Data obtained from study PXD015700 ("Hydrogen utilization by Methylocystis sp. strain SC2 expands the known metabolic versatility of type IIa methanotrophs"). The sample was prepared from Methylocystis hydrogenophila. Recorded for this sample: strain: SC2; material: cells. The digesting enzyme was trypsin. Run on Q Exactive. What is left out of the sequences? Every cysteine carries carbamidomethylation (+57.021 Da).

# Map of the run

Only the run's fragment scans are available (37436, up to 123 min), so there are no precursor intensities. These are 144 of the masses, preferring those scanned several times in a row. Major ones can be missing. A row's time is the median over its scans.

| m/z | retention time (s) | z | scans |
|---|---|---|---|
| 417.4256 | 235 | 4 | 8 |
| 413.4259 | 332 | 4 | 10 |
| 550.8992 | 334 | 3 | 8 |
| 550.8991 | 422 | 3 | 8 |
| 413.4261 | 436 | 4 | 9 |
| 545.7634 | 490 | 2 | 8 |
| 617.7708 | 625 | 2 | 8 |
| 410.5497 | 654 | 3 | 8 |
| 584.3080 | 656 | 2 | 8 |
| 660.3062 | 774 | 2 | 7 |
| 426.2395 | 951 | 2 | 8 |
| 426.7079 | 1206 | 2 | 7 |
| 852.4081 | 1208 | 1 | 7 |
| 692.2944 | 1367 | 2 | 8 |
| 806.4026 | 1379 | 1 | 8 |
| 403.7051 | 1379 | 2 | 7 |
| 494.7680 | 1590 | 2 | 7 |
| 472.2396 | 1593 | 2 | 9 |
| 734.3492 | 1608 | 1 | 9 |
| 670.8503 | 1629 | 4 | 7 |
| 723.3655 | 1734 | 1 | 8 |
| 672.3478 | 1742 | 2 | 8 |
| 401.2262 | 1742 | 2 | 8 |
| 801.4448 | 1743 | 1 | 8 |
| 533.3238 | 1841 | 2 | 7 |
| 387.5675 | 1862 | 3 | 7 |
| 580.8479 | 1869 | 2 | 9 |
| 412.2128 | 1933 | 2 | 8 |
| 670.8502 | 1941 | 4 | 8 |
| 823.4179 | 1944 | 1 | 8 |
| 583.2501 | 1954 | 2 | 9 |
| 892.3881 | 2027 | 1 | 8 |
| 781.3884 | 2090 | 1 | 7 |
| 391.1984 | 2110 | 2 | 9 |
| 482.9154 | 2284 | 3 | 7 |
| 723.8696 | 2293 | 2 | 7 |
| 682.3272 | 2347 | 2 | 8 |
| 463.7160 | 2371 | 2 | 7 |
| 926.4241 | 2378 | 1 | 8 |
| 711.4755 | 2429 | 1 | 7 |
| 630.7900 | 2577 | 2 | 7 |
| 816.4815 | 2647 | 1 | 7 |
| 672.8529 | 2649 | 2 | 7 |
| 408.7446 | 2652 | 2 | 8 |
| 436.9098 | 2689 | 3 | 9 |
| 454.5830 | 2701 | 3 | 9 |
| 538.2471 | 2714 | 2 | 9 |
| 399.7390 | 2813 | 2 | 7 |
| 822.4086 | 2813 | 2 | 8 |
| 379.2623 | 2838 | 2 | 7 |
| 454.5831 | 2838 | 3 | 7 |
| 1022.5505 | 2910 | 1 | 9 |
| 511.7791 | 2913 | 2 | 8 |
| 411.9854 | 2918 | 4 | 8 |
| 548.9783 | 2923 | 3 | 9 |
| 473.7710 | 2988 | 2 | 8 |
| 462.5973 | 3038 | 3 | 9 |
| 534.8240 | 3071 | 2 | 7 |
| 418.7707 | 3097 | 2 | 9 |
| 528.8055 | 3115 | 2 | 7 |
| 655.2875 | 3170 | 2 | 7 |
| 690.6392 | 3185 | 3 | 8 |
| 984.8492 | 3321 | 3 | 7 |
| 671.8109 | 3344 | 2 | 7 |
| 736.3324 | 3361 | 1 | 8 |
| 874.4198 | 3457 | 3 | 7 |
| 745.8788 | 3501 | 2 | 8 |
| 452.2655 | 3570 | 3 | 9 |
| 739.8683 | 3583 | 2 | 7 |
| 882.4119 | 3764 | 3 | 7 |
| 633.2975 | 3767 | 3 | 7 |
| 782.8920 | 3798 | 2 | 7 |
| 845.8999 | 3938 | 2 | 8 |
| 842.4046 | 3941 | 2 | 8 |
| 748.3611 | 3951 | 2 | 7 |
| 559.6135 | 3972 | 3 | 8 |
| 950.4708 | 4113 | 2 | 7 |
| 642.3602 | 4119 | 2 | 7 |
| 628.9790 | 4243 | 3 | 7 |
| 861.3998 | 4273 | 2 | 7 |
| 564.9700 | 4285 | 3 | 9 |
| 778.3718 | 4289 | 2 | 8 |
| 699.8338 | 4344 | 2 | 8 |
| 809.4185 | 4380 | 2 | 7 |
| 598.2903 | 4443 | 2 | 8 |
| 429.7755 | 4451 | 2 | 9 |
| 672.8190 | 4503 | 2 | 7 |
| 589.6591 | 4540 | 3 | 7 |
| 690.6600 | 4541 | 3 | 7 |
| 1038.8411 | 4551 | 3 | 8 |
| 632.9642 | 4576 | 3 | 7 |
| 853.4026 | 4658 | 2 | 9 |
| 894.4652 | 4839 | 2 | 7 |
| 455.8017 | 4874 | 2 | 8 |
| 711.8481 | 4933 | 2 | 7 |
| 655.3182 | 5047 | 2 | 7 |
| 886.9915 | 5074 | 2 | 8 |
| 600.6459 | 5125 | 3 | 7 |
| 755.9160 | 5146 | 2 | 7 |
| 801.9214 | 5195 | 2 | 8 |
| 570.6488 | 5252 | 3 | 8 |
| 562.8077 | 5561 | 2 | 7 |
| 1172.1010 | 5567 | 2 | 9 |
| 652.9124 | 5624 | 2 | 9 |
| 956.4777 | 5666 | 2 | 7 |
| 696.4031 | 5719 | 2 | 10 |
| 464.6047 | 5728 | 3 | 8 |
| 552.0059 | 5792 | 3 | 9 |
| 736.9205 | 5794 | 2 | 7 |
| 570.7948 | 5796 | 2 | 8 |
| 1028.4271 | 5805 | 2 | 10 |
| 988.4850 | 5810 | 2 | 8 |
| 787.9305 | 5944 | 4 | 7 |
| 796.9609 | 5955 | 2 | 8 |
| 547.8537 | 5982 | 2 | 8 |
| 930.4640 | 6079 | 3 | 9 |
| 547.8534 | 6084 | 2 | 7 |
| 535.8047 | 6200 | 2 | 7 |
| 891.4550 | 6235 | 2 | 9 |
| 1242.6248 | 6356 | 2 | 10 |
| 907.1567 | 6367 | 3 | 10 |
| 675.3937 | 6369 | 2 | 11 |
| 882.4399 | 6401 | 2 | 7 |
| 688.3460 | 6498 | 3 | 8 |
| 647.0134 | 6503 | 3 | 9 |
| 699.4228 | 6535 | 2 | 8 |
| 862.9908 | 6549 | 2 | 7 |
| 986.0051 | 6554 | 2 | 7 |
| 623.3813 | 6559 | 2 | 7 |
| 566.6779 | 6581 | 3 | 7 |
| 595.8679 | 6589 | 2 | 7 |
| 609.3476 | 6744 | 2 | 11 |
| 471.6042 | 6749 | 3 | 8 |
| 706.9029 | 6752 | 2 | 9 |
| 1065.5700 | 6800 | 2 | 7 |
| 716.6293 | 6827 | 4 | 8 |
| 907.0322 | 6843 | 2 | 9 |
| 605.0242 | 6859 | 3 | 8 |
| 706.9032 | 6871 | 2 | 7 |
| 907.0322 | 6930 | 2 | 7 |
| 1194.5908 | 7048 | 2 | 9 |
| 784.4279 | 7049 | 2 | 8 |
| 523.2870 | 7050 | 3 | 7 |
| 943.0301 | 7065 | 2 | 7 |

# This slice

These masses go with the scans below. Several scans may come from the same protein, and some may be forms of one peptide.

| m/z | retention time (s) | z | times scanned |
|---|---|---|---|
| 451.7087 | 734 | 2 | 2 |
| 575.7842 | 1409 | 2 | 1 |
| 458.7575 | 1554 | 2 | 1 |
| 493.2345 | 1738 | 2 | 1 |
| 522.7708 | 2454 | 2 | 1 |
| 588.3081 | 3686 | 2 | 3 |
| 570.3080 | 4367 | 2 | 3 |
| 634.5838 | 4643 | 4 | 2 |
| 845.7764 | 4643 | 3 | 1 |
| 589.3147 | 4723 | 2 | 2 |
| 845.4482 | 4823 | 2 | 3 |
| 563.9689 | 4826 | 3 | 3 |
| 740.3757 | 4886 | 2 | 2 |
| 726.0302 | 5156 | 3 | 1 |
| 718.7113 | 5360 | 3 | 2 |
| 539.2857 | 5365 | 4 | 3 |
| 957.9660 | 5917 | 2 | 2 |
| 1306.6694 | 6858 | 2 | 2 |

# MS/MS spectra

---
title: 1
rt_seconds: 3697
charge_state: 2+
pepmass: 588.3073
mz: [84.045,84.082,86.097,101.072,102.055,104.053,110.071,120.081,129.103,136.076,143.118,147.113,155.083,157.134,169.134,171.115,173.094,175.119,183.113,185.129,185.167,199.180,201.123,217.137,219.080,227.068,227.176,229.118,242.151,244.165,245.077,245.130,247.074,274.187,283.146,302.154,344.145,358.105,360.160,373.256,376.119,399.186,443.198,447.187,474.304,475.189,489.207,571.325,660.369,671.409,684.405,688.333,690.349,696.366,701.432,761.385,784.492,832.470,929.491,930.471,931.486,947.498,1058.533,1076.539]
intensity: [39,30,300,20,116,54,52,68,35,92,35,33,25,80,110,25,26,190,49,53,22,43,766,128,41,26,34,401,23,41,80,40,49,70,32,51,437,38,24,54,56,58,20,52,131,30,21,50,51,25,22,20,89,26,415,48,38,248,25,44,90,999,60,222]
Peak annotations:
175.119: y1 +R
274.187: y2 +V
373.256: y3 +V
474.304: y4 +T
701.432: y6 +IN
832.470: y7 +M
947.498: y8 +D
1076.539: y9 +E
229.118: b2 +VE
344.145: b3 +D
475.189: b4 +M
571.325: y5-NH3
684.405: y6-NH3
929.491: y8-H2O
930.471: y8-NH3
1058.533: y9-H2O
201.123: a2
219.080: internal-DM-CO
227.068: internal-ED-H2O
245.077: internal-ED
247.074: internal-DM
358.105: internal-EDM-H2O
360.160: internal-DMI
376.119: internal-EDM
84.045: immonium E-H2O
86.097: immonium L/I
102.055: immonium E
104.053: immonium M
Sequences that fit:
1. VEDMINTVVR [low, 50%]
2. VEDMLNTVVR [low, 50%]
The I/L forms fit the peaks equally well.
From: M3 family oligoendopeptidase (F7D13_13040, A0ABX6EJC2, Methylocystis rosea)
Likely interfering peptide: LMGLAPYGEPK [z=2] - y1 147.113, y2 244.165, b2 245.130, b3 302.154, y6 690.349, y7 761.385, y9 931.486

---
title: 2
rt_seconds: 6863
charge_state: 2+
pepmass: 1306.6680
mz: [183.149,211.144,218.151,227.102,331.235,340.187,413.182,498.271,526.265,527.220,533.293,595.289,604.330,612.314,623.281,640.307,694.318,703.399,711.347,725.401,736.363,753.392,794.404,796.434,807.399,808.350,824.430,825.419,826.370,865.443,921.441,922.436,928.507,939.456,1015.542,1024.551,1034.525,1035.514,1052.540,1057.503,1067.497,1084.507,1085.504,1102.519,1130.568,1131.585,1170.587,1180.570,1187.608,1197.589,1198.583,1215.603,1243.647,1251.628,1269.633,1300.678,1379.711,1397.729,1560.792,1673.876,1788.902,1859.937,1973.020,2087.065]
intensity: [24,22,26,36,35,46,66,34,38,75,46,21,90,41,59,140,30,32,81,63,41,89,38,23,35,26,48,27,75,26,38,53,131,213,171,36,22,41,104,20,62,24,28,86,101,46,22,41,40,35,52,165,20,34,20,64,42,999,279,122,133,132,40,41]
Peak annotations: no ion series assigned
Sequences that fit: no confident match

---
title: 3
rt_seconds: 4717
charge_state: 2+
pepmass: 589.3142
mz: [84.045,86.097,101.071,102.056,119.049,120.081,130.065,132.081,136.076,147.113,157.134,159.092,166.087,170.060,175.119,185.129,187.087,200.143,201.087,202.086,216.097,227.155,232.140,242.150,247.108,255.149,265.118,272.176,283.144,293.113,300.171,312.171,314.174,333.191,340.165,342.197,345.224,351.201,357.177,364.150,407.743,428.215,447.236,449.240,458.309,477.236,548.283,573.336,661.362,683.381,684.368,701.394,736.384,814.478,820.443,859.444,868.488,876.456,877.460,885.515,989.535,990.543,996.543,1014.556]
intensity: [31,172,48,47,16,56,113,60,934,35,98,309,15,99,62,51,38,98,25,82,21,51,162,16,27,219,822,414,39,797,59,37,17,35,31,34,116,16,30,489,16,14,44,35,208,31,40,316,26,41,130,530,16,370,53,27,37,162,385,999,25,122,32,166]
Peak annotations:
175.119: y1 +R
232.140: y2 +G
345.224: y3 +L
458.309: y4 +L
573.336: y5 +D
701.394: y6 +Q
351.201: y6^2+
814.478: y7 +L
407.743: y7^2+
885.515: y8 +A
1014.556: y9 +E
293.113: b2 +YE
364.150: b3 +A
477.236: b4 +L
683.381: y6-H2O
684.368: y6-NH3
342.197: y6-H2O^2+
868.488: y8-NH3
996.543: y9-H2O
265.118: a2
449.240: a4
157.134: internal-AL-CO
185.129: internal-AL
201.087: internal-EA
242.150: internal-LQ
314.174: internal-EAL
357.177: internal-LQD
428.215: internal-ALQD
84.045: immonium E-H2O
86.097: immonium L/I
101.071: immonium Q
102.056: immonium E
136.076: immonium Y
Sequences that fit:
1. YEALQDLLGR [high, 99%]
From: M3 family oligoendopeptidase (F7D13_13040, A0ABX6EJC2, Methylocystis rosea)
Likely interfering peptide: WLGGTLTNWK [z=2] - y1 147.113, b2 300.171, y2 333.191, y3 447.236, y4 548.283, y5 661.362, y8 876.456

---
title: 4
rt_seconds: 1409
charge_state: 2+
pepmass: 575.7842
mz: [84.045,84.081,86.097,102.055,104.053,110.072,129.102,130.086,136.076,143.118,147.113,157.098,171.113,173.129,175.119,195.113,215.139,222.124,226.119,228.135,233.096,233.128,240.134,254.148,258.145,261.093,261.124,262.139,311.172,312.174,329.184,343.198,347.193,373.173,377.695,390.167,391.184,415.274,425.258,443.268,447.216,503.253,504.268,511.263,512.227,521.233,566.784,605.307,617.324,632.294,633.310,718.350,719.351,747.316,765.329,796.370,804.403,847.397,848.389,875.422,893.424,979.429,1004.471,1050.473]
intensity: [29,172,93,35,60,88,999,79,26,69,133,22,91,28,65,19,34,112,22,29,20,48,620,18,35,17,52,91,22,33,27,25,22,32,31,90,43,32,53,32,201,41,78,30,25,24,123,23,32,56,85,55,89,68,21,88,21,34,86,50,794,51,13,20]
Peak annotations:
147.113: y1 +K
262.139: y2 +D
391.184: y3 +E
504.268: y4 +L
633.310: y5 +E
796.370: y6 +Y
893.424: y7 +P
447.216: y7^2+
511.263: y8^2+ +K
258.145: b2 +EK
129.102: y1-H2O
130.086: y1-NH3
373.173: y3-H2O
875.422: y7-H2O
240.134: b2-H2O
102.055: a1
566.784: precursor-H2O^2+
233.128: internal-PY-CO
261.124: internal-PY
390.167: internal-PYE
503.253: internal-PYEL
632.294: internal-PYELE
747.316: internal-PYELED
84.045: immonium E-H2O
84.081: immonium K-NH3
86.097: immonium L/I
136.076: immonium Y
Sequences that fit:
1. EKPYELEDK [high, 99%]
From: M3 family oligoendopeptidase (F7D13_13040, A0ABX6EJC2, Methylocystis rosea)

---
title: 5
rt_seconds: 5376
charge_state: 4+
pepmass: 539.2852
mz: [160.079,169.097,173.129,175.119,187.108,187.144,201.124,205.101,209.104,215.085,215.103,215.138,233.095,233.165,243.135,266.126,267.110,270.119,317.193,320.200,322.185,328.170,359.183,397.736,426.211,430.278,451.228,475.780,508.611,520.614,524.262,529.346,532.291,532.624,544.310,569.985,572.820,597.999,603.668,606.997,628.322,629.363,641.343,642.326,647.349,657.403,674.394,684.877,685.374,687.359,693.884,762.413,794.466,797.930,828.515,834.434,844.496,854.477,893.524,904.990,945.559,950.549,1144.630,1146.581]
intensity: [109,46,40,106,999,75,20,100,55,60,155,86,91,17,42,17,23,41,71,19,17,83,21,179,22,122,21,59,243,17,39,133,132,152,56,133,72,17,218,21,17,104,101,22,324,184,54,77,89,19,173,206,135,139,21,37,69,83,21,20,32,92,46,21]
Peak annotations:
175.119: y1 +R
317.193: y3 +AA
430.278: y4 +L
529.346: y5 +V
657.403: y6 +Q
794.466: y7 +H
397.736: y7^2+
893.524: y8 +V
950.549: y9 +G
475.780: y9^2+
544.310: y10^2+ +H
1144.630: y11 +G
572.820: y11^2+
629.363: y12^2+ +L
693.884: y13^2+ +E
762.413: y14^2+ +H
508.611: y14^3+
797.930: y15^2+ +A
532.291: y15^3+
854.477: y16^2+ +L
569.985: y16^3+
904.990: y17^2+ +T
603.668: y17^3+
647.349: y18^3+ +M
215.103: b2 +DV
684.877: y13-H2O^2+
685.374: y13-NH3^2+
187.108: a2
187.144: internal-TL-CO
205.101: internal-MT-CO
209.104: internal-AH
215.085: internal-MT-H2O
215.138: internal-TL
233.095: internal-MT
243.135: internal-EL
266.126: internal-HQ
267.110: internal-HE
322.185: internal-LAH
451.228: internal-LAHE
532.624: y15^3+ iso1
Sequences that fit:
1. DVMTLAHELGHGVHQVLAAR [high, 99%]
From: M3 family oligoendopeptidase (F7D13_13040, A0ABX6EJC2, Methylocystis rosea)

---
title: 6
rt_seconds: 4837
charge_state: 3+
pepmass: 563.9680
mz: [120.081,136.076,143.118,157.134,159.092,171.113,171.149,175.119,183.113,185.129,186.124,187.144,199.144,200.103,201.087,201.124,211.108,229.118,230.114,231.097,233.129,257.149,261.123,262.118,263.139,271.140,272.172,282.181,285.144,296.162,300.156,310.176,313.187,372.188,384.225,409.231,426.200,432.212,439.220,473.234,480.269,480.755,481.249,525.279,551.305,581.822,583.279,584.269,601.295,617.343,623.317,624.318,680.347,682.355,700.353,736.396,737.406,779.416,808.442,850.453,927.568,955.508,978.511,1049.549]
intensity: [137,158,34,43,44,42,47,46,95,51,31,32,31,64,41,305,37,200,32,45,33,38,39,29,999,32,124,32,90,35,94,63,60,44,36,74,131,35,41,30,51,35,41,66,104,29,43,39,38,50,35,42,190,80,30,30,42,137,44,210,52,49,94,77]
Peak annotations:
175.119: y1 +R
272.172: y2 +P
409.231: y3 +H
480.269: y4 +A
551.305: y5 +A
680.347: y6 +E
779.416: y7 +V
850.453: y8 +A
978.511: y9 +Q
1049.549: y10 +A
525.279: y10^2+
581.822: y11^2+ +L
617.343: y12^2+ +A
229.118: b2 +EV
480.755: y9-H2O^2+
481.249: y9-NH3^2+
211.108: b2-H2O
310.176: b3-H2O
439.220: b4-H2O
201.124: a2
271.140: internal-AQA
300.156: internal-VEA
313.187: internal-LAQ
384.225: internal-ALAQ
Sequences that fit:
1. EVVEALAQAVEAAHPR [high, 99%]
From: M3 family oligoendopeptidase (F7D13_13040, A0ABX6EJC2, Methylocystis rosea)

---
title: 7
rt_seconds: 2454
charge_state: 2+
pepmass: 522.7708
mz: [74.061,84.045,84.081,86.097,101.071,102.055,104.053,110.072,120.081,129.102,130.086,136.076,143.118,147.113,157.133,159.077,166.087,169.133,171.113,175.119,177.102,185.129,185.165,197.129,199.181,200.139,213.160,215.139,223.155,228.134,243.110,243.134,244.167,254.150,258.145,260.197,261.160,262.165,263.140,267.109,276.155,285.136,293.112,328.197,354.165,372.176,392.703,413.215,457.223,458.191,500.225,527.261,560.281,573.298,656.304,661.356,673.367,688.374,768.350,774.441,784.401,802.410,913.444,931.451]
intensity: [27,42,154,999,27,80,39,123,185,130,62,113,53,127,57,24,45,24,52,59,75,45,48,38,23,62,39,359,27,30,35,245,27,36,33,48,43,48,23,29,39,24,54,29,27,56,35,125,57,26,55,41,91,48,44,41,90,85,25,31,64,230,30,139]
Peak annotations:
147.113: y1 +K
276.155: y2 +E
413.215: y3 +H
560.281: y4 +F
673.367: y5 +L
802.410: y6 +E
931.451: y7 +E
243.134: b2 +LE
372.176: b3 +E
129.102: y1-H2O
130.086: y1-NH3
258.145: y2-H2O
784.401: y6-H2O
392.703: y6-H2O^2+
913.444: y7-H2O
457.223: y7-H2O^2+
354.165: b3-H2O
215.139: a2
261.160: internal-LF
267.109: internal-HE
285.136: internal-FH
527.261: internal-ELFH
84.045: immonium E-H2O
84.081: immonium K-NH3
86.097: immonium L/I
102.055: immonium E
110.072: immonium H
120.081: immonium F
Sequences that fit:
1. LEELFHEK [high, 99%]
From: M3 family oligoendopeptidase (F7D13_13040, A0ABX6EJC2, Methylocystis rosea)

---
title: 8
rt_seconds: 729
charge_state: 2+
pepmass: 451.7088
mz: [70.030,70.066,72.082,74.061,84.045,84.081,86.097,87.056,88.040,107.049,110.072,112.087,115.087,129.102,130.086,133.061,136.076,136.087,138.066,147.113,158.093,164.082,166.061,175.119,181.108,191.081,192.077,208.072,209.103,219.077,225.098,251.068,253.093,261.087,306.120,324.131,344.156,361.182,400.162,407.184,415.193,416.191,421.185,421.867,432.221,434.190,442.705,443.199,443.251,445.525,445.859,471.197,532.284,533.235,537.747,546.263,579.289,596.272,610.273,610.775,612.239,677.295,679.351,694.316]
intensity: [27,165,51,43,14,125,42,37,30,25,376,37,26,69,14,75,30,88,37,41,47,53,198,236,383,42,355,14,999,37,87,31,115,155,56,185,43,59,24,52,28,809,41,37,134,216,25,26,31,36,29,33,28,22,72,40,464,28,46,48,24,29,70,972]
Peak annotations:
175.119: y1 +R
579.289: y5
694.316: y6 +D
416.191: y7^2+ +H
209.103: b2 +AH
324.131: b3 +D
191.081: b4^2+ +G
158.093: y1-NH3
677.295: y6-NH3
407.184: y7-H2O^2+
306.120: b3-H2O
181.108: a2
442.705: precursor-H2O^2+
443.199: precursor-NH3^2+
225.098: internal-HD-CO
253.093: internal-HD
84.045: immonium E-H2O
88.040: immonium D
110.072: immonium H
112.087: immonium R-NH3
Sequences that fit:
1. AHDGFAER [medium, 80%]
From: a variant or close relative of M3 family oligoendopeptidase (F7D13_13040, A0ABX6EJC2, Methylocystis rosea), if the peptide is right

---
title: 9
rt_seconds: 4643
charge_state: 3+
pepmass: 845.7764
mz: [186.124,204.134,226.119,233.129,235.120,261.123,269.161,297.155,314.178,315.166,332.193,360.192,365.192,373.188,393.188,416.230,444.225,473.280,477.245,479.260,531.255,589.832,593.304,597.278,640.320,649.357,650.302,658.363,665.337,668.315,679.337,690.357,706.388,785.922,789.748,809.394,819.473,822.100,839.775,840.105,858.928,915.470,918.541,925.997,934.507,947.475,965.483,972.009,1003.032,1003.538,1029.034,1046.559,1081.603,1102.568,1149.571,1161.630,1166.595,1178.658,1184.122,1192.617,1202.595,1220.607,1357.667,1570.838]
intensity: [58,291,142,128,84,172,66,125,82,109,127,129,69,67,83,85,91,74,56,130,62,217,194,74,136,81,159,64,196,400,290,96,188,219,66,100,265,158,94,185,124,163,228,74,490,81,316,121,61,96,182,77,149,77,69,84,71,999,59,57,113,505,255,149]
Peak annotations:
204.134: y2 +GK
332.193: y3 +Q
479.260: y4 +F
593.304: y5 +N
706.388: y6 +L
819.473: y7 +L
918.541: y8 +V
1081.603: y9 +Y
1178.658: y10 +P
589.832: y10^2+
658.363: y11^2+ +H
1570.838: y14 +PSA
785.922: y14^2+
934.507: y17^2+ +PTV
1003.032: y18^2+ +H
1046.559: y19^2+ +S
1184.122: y22^2+ +GAF
789.748: y22^3+
822.100: y23^3+ +P
226.119: b3 +APG
297.155: b4 +A
444.225: b5 +F
531.255: b6 +S
668.315: b7 +H
965.483: b10 +PTV
1149.571: b12 +PS
1220.607: b13 +A
1357.667: b14 +H
679.337: b14^2+
809.394: b16^2+ +PY
858.928: b17^2+ +V
915.470: b18^2+ +L
972.009: b19^2+ +L
1029.034: b20^2+ +N
1102.568: b21^2+ +F
1166.595: b22^2+ +Q
186.124: y2-H2O
315.166: y3-NH3
1161.630: y10-NH3
925.997: y17-NH3^2+
650.302: b7-H2O
947.475: b10-H2O
1202.595: b13-H2O
269.161: a4
416.230: a5
640.320: a7
1192.617: a13
839.775: precursor-H2O^3+
840.105: precursor-NH3^3+
233.129: internal-PY-CO
235.120: internal-HP
261.123: internal-PY
360.192: internal-PYV
373.188: internal-PGAF
393.188: internal-PSAH
597.278: internal-PGAFSH
1003.538: y18^2+ iso1
Sequences that fit:
1. APGAFSHPTVPSAHPYVLLNFQGK [high, 98%]
From: M3 family oligoendopeptidase (F7D13_13040, A0ABX6EJC2, Methylocystis rosea)

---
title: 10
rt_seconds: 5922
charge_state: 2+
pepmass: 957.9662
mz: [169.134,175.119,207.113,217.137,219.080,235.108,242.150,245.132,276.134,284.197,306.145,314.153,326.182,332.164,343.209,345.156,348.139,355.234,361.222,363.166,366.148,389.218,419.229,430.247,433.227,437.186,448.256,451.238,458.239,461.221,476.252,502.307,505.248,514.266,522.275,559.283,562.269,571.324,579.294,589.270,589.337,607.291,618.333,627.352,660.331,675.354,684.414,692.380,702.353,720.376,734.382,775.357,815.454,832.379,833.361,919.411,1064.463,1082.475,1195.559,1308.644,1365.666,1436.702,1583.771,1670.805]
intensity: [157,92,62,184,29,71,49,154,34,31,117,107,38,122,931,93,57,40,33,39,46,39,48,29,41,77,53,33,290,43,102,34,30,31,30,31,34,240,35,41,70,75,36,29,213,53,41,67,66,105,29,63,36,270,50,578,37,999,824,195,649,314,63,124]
Peak annotations:
175.119: y1 +R
343.209: y3 +PA
458.239: y4 +D
559.283: y5 +T
660.331: y6 +T
775.357: y7 +D
832.379: y8 +G
919.411: y9 +S
1082.475: y10 +Y
1195.559: y11 +L
1308.644: y12 +L
1365.666: y13 +G
1436.702: y14 +A
1583.771: y15 +F
1670.805: y16 +S
245.132: b2 +LM
332.164: b3 +S
607.291: b6 +FAG
720.376: b7 +L
326.182: y3-NH3
1064.463: y10-H2O
314.153: b3-H2O
461.221: b4-H2O
815.454: b8-H2O
217.137: a2
579.294: a6
692.380: a7
207.113: internal-SF-CO
219.080: internal-MS
235.108: internal-SF
242.150: internal-AGL
276.134: internal-FAG
284.197: internal-GLL
306.145: internal-SFA
348.139: internal-MSF-H2O
355.234: internal-AGLL
363.166: internal-SFAG
366.148: internal-MSF
389.218: internal-FAGL
437.186: internal-MSFA
Sequences that fit:
1. LMSFAGLLYSGDTTDPAR [high, 99%]
From: M3 family oligoendopeptidase (F7D13_13040, A0ABX6EJC2, Methylocystis rosea)

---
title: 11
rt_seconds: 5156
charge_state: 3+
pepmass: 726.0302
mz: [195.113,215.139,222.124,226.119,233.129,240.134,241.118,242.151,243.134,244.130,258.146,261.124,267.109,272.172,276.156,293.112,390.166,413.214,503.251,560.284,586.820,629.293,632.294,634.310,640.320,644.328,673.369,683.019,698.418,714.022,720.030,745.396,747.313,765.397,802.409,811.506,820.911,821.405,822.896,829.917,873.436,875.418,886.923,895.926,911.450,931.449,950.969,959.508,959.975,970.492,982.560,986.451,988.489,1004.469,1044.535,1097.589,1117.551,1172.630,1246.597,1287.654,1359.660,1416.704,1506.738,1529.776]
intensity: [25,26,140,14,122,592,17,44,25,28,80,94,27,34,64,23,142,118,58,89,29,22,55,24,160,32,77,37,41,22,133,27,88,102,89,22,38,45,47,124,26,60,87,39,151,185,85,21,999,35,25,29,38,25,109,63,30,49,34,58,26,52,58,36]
Relative to scan 4, this peptide measures about 1025.51 Da heavier. Shared peaks include scan 4's b2. Shifted by that mass, divided by the ion's charge: that scan's y1 to 1172.630 (y9 here), y2 to 1287.654 (y10 here), y3 to 1416.704 (y11 here), y4 to 1529.776 (y12 here), y7^2+ to 959.975 (y15^2+ here).
Peak annotations:
276.156: y2 +EK
413.214: y3 +H
560.284: y4 +F
673.369: y5 +L
802.409: y6 +E
931.449: y7 +E
1044.535: y8 +L
1172.630: y9 +K
586.820: y9^2+
1287.654: y10 +D
644.328: y10^2+
1416.704: y11 +E
1529.776: y12 +L
765.397: y12^2+
829.917: y13^2+ +E
911.450: y14^2+ +Y
959.975: y15^2+ +P
640.320: y15^3+
683.019: y16^3+ +K
258.146: b2 +EK
950.969: b15^2+
820.911: y13-H2O^2+
821.405: y13-NH3^2+
240.134: b2-H2O
241.118: b2-NH3
629.293: b5-H2O
986.451: b8-H2O
873.436: b14-H2O^2+
720.030: precursor-H2O^3+
215.139: internal-EL-CO
233.129: internal-PY-CO
243.134: internal-EL
244.130: internal-DK
261.124: internal-PY
267.109: internal-HE
293.112: internal-YE
390.166: internal-PYE
503.251: internal-PYEL
632.294: internal-PYELE
Sequences that fit:
1. EKPYELEDKLEELFHEK [high, 99%]
From: M3 family oligoendopeptidase (F7D13_13040, A0ABX6EJC2, Methylocystis rosea)

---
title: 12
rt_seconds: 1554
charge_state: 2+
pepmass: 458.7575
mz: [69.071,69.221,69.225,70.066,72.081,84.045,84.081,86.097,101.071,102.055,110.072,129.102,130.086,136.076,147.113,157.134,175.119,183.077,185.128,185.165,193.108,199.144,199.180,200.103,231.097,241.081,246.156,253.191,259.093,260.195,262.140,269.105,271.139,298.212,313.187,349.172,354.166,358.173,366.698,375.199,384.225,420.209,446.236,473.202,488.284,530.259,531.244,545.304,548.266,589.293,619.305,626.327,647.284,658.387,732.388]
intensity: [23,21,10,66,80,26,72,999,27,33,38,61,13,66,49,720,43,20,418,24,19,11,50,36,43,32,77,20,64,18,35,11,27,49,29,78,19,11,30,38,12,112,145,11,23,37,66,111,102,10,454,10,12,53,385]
Peak annotations:
147.113: y1 +K
262.140: y2 +D
349.172: y3 +S
420.209: y4 +A
548.266: y5 +Q
619.305: y6 +A
732.388: y7 +I
366.698: y7^2+
185.128: b2 +AL
298.212: b3 +I
129.102: y1-H2O
130.086: y1-NH3
530.259: y5-H2O
531.244: y5-NH3
157.134: a2
200.103: internal-AQ
271.139: internal-AQA
313.187: internal-IAQ
358.173: internal-AQAS
384.225: internal-IAQA
84.045: immonium Q-NH3
84.081: immonium K-NH3
86.097: immonium L/I
101.071: immonium Q
Sequences that fit:
1. ALIAQASDK [high, 99%]
From: M3 family oligoendopeptidase (F7D13_13040, A0ABX6EJC2, Methylocystis rosea)

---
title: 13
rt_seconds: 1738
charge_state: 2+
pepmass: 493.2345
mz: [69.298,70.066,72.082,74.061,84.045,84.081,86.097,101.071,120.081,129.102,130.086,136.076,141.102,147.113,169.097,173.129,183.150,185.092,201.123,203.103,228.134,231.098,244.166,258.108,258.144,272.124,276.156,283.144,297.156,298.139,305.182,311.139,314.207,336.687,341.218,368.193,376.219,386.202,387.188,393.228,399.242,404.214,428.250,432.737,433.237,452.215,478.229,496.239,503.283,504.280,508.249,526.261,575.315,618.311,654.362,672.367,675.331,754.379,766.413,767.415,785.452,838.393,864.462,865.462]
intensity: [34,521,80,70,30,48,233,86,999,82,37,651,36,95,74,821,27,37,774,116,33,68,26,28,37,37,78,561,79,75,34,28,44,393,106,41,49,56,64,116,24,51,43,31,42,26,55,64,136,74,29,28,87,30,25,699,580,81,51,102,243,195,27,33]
Peak annotations:
147.113: y1 +K
276.156: y2 +E
404.214: y3 +Q
503.283: y4 +V
618.311: y5 +D
675.331: y6 +G
838.393: y7 +Y
311.139: b2 +FY
129.102: y1-H2O
130.086: y1-NH3
258.144: y2-H2O
386.202: y3-H2O
387.188: y3-NH3
283.144: a2
272.124: internal-GDV
72.082: immonium V
84.045: immonium E-H2O
84.081: immonium K-NH3
101.071: immonium Q
120.081: immonium F
136.076: immonium Y
Sequences that fit:
1. FYGDVQEK [high, 99%]
From: M3 family oligoendopeptidase (F7D13_13040, A0ABX6EJC2, Methylocystis rosea)
Likely interfering peptide: TVLPAQASAK [z=2] - b2 201.123, y3 305.182, b3 314.207, y4 376.219, y5 504.280, y6 575.315, y7 672.367, y8 785.452

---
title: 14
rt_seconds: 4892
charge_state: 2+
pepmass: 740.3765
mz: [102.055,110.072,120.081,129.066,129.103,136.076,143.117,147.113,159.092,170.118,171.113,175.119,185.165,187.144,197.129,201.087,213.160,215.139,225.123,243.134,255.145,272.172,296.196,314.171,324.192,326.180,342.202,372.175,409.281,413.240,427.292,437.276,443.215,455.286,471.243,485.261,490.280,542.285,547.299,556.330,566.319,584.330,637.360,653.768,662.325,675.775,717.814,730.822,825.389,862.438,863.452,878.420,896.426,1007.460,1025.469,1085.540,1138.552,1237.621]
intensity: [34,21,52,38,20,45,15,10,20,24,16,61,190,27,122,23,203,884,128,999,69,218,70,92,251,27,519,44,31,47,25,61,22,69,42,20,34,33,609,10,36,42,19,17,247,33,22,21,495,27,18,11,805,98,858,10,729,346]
Peak annotations:
175.119: y1 +R
272.172: y2 +P
490.280: y4 +FA
547.299: y5 +G
662.325: y6 +D
825.389: y7 +Y
896.426: y8 +A
1025.469: y9 +E
1138.552: y10 +L
1237.621: y11 +V
243.134: b2 +EI
342.202: b3 +V
455.286: b4 +L
584.330: b5 +E
255.145: y2-NH3
326.180: y3-NH3
878.420: y8-H2O
1007.460: y9-H2O
225.123: b2-H2O
324.192: b3-H2O
437.276: b4-H2O
566.319: b5-H2O
637.360: b6-H2O
102.055: a1
215.139: a2
427.292: a4
556.330: a5
185.165: internal-IV-CO
201.087: internal-EA
213.160: internal-IV
314.171: internal-LEA
413.240: internal-VLEA
120.081: immonium F
136.076: immonium Y
Sequences that fit:
1. EIVLEAYDGFAPR [high, 99%]
From: M3 family oligoendopeptidase (F7D13_13040, A0ABX6EJC2, Methylocystis rosea)

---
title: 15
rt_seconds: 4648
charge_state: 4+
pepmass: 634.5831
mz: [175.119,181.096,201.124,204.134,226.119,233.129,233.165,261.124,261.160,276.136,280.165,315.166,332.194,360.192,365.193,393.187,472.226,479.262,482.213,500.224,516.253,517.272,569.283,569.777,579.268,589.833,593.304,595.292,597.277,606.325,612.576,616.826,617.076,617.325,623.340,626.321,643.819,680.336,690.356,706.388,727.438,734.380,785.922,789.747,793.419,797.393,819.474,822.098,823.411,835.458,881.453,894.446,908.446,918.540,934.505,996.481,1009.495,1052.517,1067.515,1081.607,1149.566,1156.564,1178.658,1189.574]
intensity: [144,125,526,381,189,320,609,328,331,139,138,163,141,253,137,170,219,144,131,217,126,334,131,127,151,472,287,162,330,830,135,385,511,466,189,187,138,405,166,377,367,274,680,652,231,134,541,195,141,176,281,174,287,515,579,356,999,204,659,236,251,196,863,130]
The same neutral mass as scan 9, in a different charge state and at about the same time. Shared peaks include that scan's y8, y9, y10, y10^2+, y14^2+, y17^2+, y22^3+ and y23^3+.
Peak annotations:
204.134: y2 +GK
332.194: y3 +Q
479.262: y4 +F
593.304: y5 +N
706.388: y6 +L
819.474: y7 +L
918.540: y8 +V
1081.607: y9 +Y
1178.658: y10 +P
589.833: y10^2+
785.922: y14^2+
835.458: y15^2+ +V
934.505: y17^2+ +PT
623.340: y17^3+
789.747: y22^3+
822.098: y23^3+ +P
616.826: y23^4+
226.119: b3 +APG
1149.566: b12
315.166: y3-NH3
276.136: internal-GAF
360.192: internal-PYV
393.187: internal-PSAH
597.277: internal-PGAFSH
617.076: y23^4+ iso1
617.325: y23^4+ iso2
Sequences that fit:
1. APGAFSHPTVPSAHPYVLLNFQGK [high, 99%]
From: M3 family oligoendopeptidase (F7D13_13040, A0ABX6EJC2, Methylocystis rosea)

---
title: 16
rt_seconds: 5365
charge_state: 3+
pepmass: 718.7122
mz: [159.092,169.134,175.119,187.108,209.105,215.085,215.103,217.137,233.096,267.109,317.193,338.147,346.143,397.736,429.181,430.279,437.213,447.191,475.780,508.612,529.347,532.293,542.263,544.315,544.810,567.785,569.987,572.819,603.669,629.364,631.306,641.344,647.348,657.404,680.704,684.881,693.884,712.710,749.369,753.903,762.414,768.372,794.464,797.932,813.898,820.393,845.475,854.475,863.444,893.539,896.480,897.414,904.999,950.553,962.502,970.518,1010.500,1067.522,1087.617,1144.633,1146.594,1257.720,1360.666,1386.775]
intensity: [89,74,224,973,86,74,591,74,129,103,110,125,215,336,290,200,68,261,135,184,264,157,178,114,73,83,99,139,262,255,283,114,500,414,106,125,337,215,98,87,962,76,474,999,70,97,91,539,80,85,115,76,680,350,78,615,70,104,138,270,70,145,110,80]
Same neutral mass as scan 5, in a different charge state and at about the same time. Shared peaks include that scan's y12^2+, y13^2+, y14^2+, y15^2+, y16^2+, y17^2+, y17^3+ and y18^3+.
Peak annotations:
175.119: y1 +R
317.193: y3 +AA
430.279: y4 +L
529.347: y5 +V
657.404: y6 +Q
794.464: y7 +H
397.736: y7^2+
893.539: y8 +V
950.553: y9 +G
475.780: y9^2+
1087.617: y10 +H
544.315: y10^2+
1144.633: y11 +G
572.819: y11^2+
1257.720: y12 +L
629.364: y12^2+
693.884: y13^2+ +E
762.414: y14^2+ +H
797.932: y15^2+ +A
854.475: y16^2+ +L
904.999: y17^2+ +T
603.669: y17^3+
970.518: y18^2+ +M
647.348: y18^3+
215.103: b2 +DV
346.143: b3 +M
447.191: b4 +T
768.372: b7 +LAH
897.414: b8 +E
1010.500: b9 +L
1067.522: b10 +G
1360.666: b13 +HGV
749.369: b14^2+ +H
684.881: y13-H2O^2+
753.903: y14-NH3^2+
845.475: y16-H2O^2+
896.480: y17-NH3^2+
429.181: b4-H2O
542.263: b5-H2O
187.108: a2
712.710: precursor-H2O^3+
209.105: internal-AH
215.085: internal-MT-H2O
233.096: internal-MT
267.109: internal-HE
338.147: internal-AHE
437.213: internal-HELG
Sequences that fit:
1. DVMTLAHELGHGVHQVLAAR [high, 99%]
From: M3 family oligoendopeptidase (F7D13_13040, A0ABX6EJC2, Methylocystis rosea)

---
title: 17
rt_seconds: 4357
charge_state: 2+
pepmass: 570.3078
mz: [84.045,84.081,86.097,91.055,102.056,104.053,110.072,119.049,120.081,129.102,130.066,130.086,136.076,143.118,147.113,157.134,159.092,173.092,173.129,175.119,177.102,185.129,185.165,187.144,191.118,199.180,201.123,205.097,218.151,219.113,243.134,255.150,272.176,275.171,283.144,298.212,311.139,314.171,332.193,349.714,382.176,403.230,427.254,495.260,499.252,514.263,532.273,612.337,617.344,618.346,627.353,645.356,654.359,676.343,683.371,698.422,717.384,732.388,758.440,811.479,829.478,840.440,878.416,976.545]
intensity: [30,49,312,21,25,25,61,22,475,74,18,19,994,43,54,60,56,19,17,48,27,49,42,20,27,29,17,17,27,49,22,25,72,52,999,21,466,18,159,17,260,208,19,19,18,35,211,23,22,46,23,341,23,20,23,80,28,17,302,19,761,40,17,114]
Peak annotations:
147.113: y1 +K
218.151: y2 +A
275.171: y3 +G
332.193: y4 +G
403.230: y5 +A
532.273: y6 +E
645.356: y7 +L
758.440: y8 +L
829.478: y9 +A
976.545: y10 +F
311.139: b2 +YF
382.176: b3 +A
495.260: b4 +L
129.102: y1-H2O
130.086: y1-NH3
201.123: y2-NH3
514.263: y6-H2O
283.144: a2
157.134: internal-AL-CO
185.129: internal-AL
191.118: internal-FA-CO
219.113: internal-FA
243.134: internal-LE
298.212: internal-ALL
314.171: internal-LEA
427.254: internal-ALLE
84.045: immonium E-H2O
84.081: immonium K-NH3
86.097: immonium L/I
102.056: immonium E
120.081: immonium F
136.076: immonium Y
Sequences that fit:
1. YFALLEAGGAK [high, 99%]
From: M3 family oligoendopeptidase (F7D13_13040, A0ABX6EJC2, Methylocystis rosea)

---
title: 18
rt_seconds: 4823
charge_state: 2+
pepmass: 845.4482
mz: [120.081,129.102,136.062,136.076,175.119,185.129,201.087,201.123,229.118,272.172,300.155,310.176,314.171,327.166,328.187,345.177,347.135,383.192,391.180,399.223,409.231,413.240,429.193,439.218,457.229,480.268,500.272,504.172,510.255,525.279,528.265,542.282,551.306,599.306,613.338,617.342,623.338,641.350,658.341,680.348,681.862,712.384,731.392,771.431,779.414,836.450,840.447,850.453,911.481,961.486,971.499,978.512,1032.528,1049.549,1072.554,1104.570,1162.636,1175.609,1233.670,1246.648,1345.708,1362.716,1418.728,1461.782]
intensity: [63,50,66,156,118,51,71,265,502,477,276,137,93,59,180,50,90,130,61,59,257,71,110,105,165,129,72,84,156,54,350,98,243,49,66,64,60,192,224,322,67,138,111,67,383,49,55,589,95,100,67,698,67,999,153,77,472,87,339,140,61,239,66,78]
The same neutral mass as scan 6, in a different charge state and at about the same time. Shared peaks include scan 6's y5, y6, y7, y8, y9, y10, y10^2+ and y12^2+.
Peak annotations:
175.119: y1 +R
272.172: y2 +P
409.231: y3 +H
480.268: y4 +A
551.306: y5 +A
680.348: y6 +E
779.414: y7 +V
850.453: y8 +A
978.512: y9 +Q
1049.549: y10 +A
525.279: y10^2+
1162.636: y11 +L
1233.670: y12 +A
617.342: y12^2+
1362.716: y13 +E
681.862: y13^2+
1461.782: y14 +V
731.392: y14^2+
229.118: b2 +EV
328.187: b3 +V
457.229: b4 +E
528.265: b5 +A
641.350: b6 +L
712.384: b7 +A
840.447: b8 +Q
911.481: b9 +A
1418.728: b14
961.486: y9-NH3
1032.528: y10-NH3
310.176: b3-H2O
439.218: b4-H2O
510.255: b5-H2O
623.338: b6-H2O
201.123: a2
500.272: a5
836.450: precursor-H2O^2+
185.129: internal-AL
201.087: internal-EA
300.155: internal-VEA
314.171: internal-EAL
399.223: internal-VVEA
413.240: internal-VEAL
Sequences that fit:
1. EVVEALAQAVEAAHPR [high, 99%]
From: M3 family oligoendopeptidase (F7D13_13040, A0ABX6EJC2, Methylocystis rosea)
Likely interfering peptide: TATAVAATDVELLCVR [z=2] - b4 345.177, y9 1104.570, y10 1175.609, y11 1246.648, y12 1345.708

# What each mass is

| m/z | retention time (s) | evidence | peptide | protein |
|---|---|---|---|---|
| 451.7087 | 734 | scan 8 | AHDGFAER (uncertain) | a variant or close relative of M3 family oligoendopeptidase (A0ABX6EJC2), if the peptide is right |
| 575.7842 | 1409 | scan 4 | EKPYELEDK | M3 family oligoendopeptidase (A0ABX6EJC2) |
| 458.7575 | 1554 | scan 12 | ALIAQASDK | M3 family oligoendopeptidase (A0ABX6EJC2) |
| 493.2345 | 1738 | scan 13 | FYGDVQEK | M3 family oligoendopeptidase (A0ABX6EJC2) |
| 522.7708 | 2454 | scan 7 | LEELFHEK | M3 family oligoendopeptidase (A0ABX6EJC2) |
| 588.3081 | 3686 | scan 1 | VEDMINTVVR (I or L uncertain) | M3 family oligoendopeptidase (A0ABX6EJC2) |
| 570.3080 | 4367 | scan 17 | YFALLEAGGAK | M3 family oligoendopeptidase (A0ABX6EJC2) |
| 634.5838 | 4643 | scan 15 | APGAFSHPTVPSAHPYVLLNFQGK | M3 family oligoendopeptidase (A0ABX6EJC2) |
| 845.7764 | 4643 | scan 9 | APGAFSHPTVPSAHPYVLLNFQGK | M3 family oligoendopeptidase (A0ABX6EJC2) |
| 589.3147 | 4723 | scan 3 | YEALQDLLGR | M3 family oligoendopeptidase (A0ABX6EJC2) |
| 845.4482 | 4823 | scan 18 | EVVEALAQAVEAAHPR | M3 family oligoendopeptidase (A0ABX6EJC2) |
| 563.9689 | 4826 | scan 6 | EVVEALAQAVEAAHPR | M3 family oligoendopeptidase (A0ABX6EJC2) |
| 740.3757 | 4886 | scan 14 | EIVLEAYDGFAPR | M3 family oligoendopeptidase (A0ABX6EJC2) |
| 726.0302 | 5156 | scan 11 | EKPYELEDKLEELFHEK | M3 family oligoendopeptidase (A0ABX6EJC2) |
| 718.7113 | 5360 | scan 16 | DVMTLAHELGHGVHQVLAAR | M3 family oligoendopeptidase (A0ABX6EJC2) |
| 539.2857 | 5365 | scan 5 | DVMTLAHELGHGVHQVLAAR | M3 family oligoendopeptidase (A0ABX6EJC2) |
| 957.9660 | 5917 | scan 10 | LMSFAGLLYSGDTTDPAR | M3 family oligoendopeptidase (A0ABX6EJC2) |
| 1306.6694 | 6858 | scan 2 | unknown | - |

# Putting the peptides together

- Scans 1, 3, 4, 5, 6, 7, 9, 10, 11, 12, 13, 14, 15, 16, 17 and 18: 13 peptides of M3 family oligoendopeptidase (F7D13_13040, A0ABX6EJC2, Methylocystis rosea). These scans cover residues 82-109, 112-119, 164-180, 279-294, 336-348, 371-394, 397-416, 443-451, 462-471 and 563-573 of its 612 residues. Scan 8 may belong here too.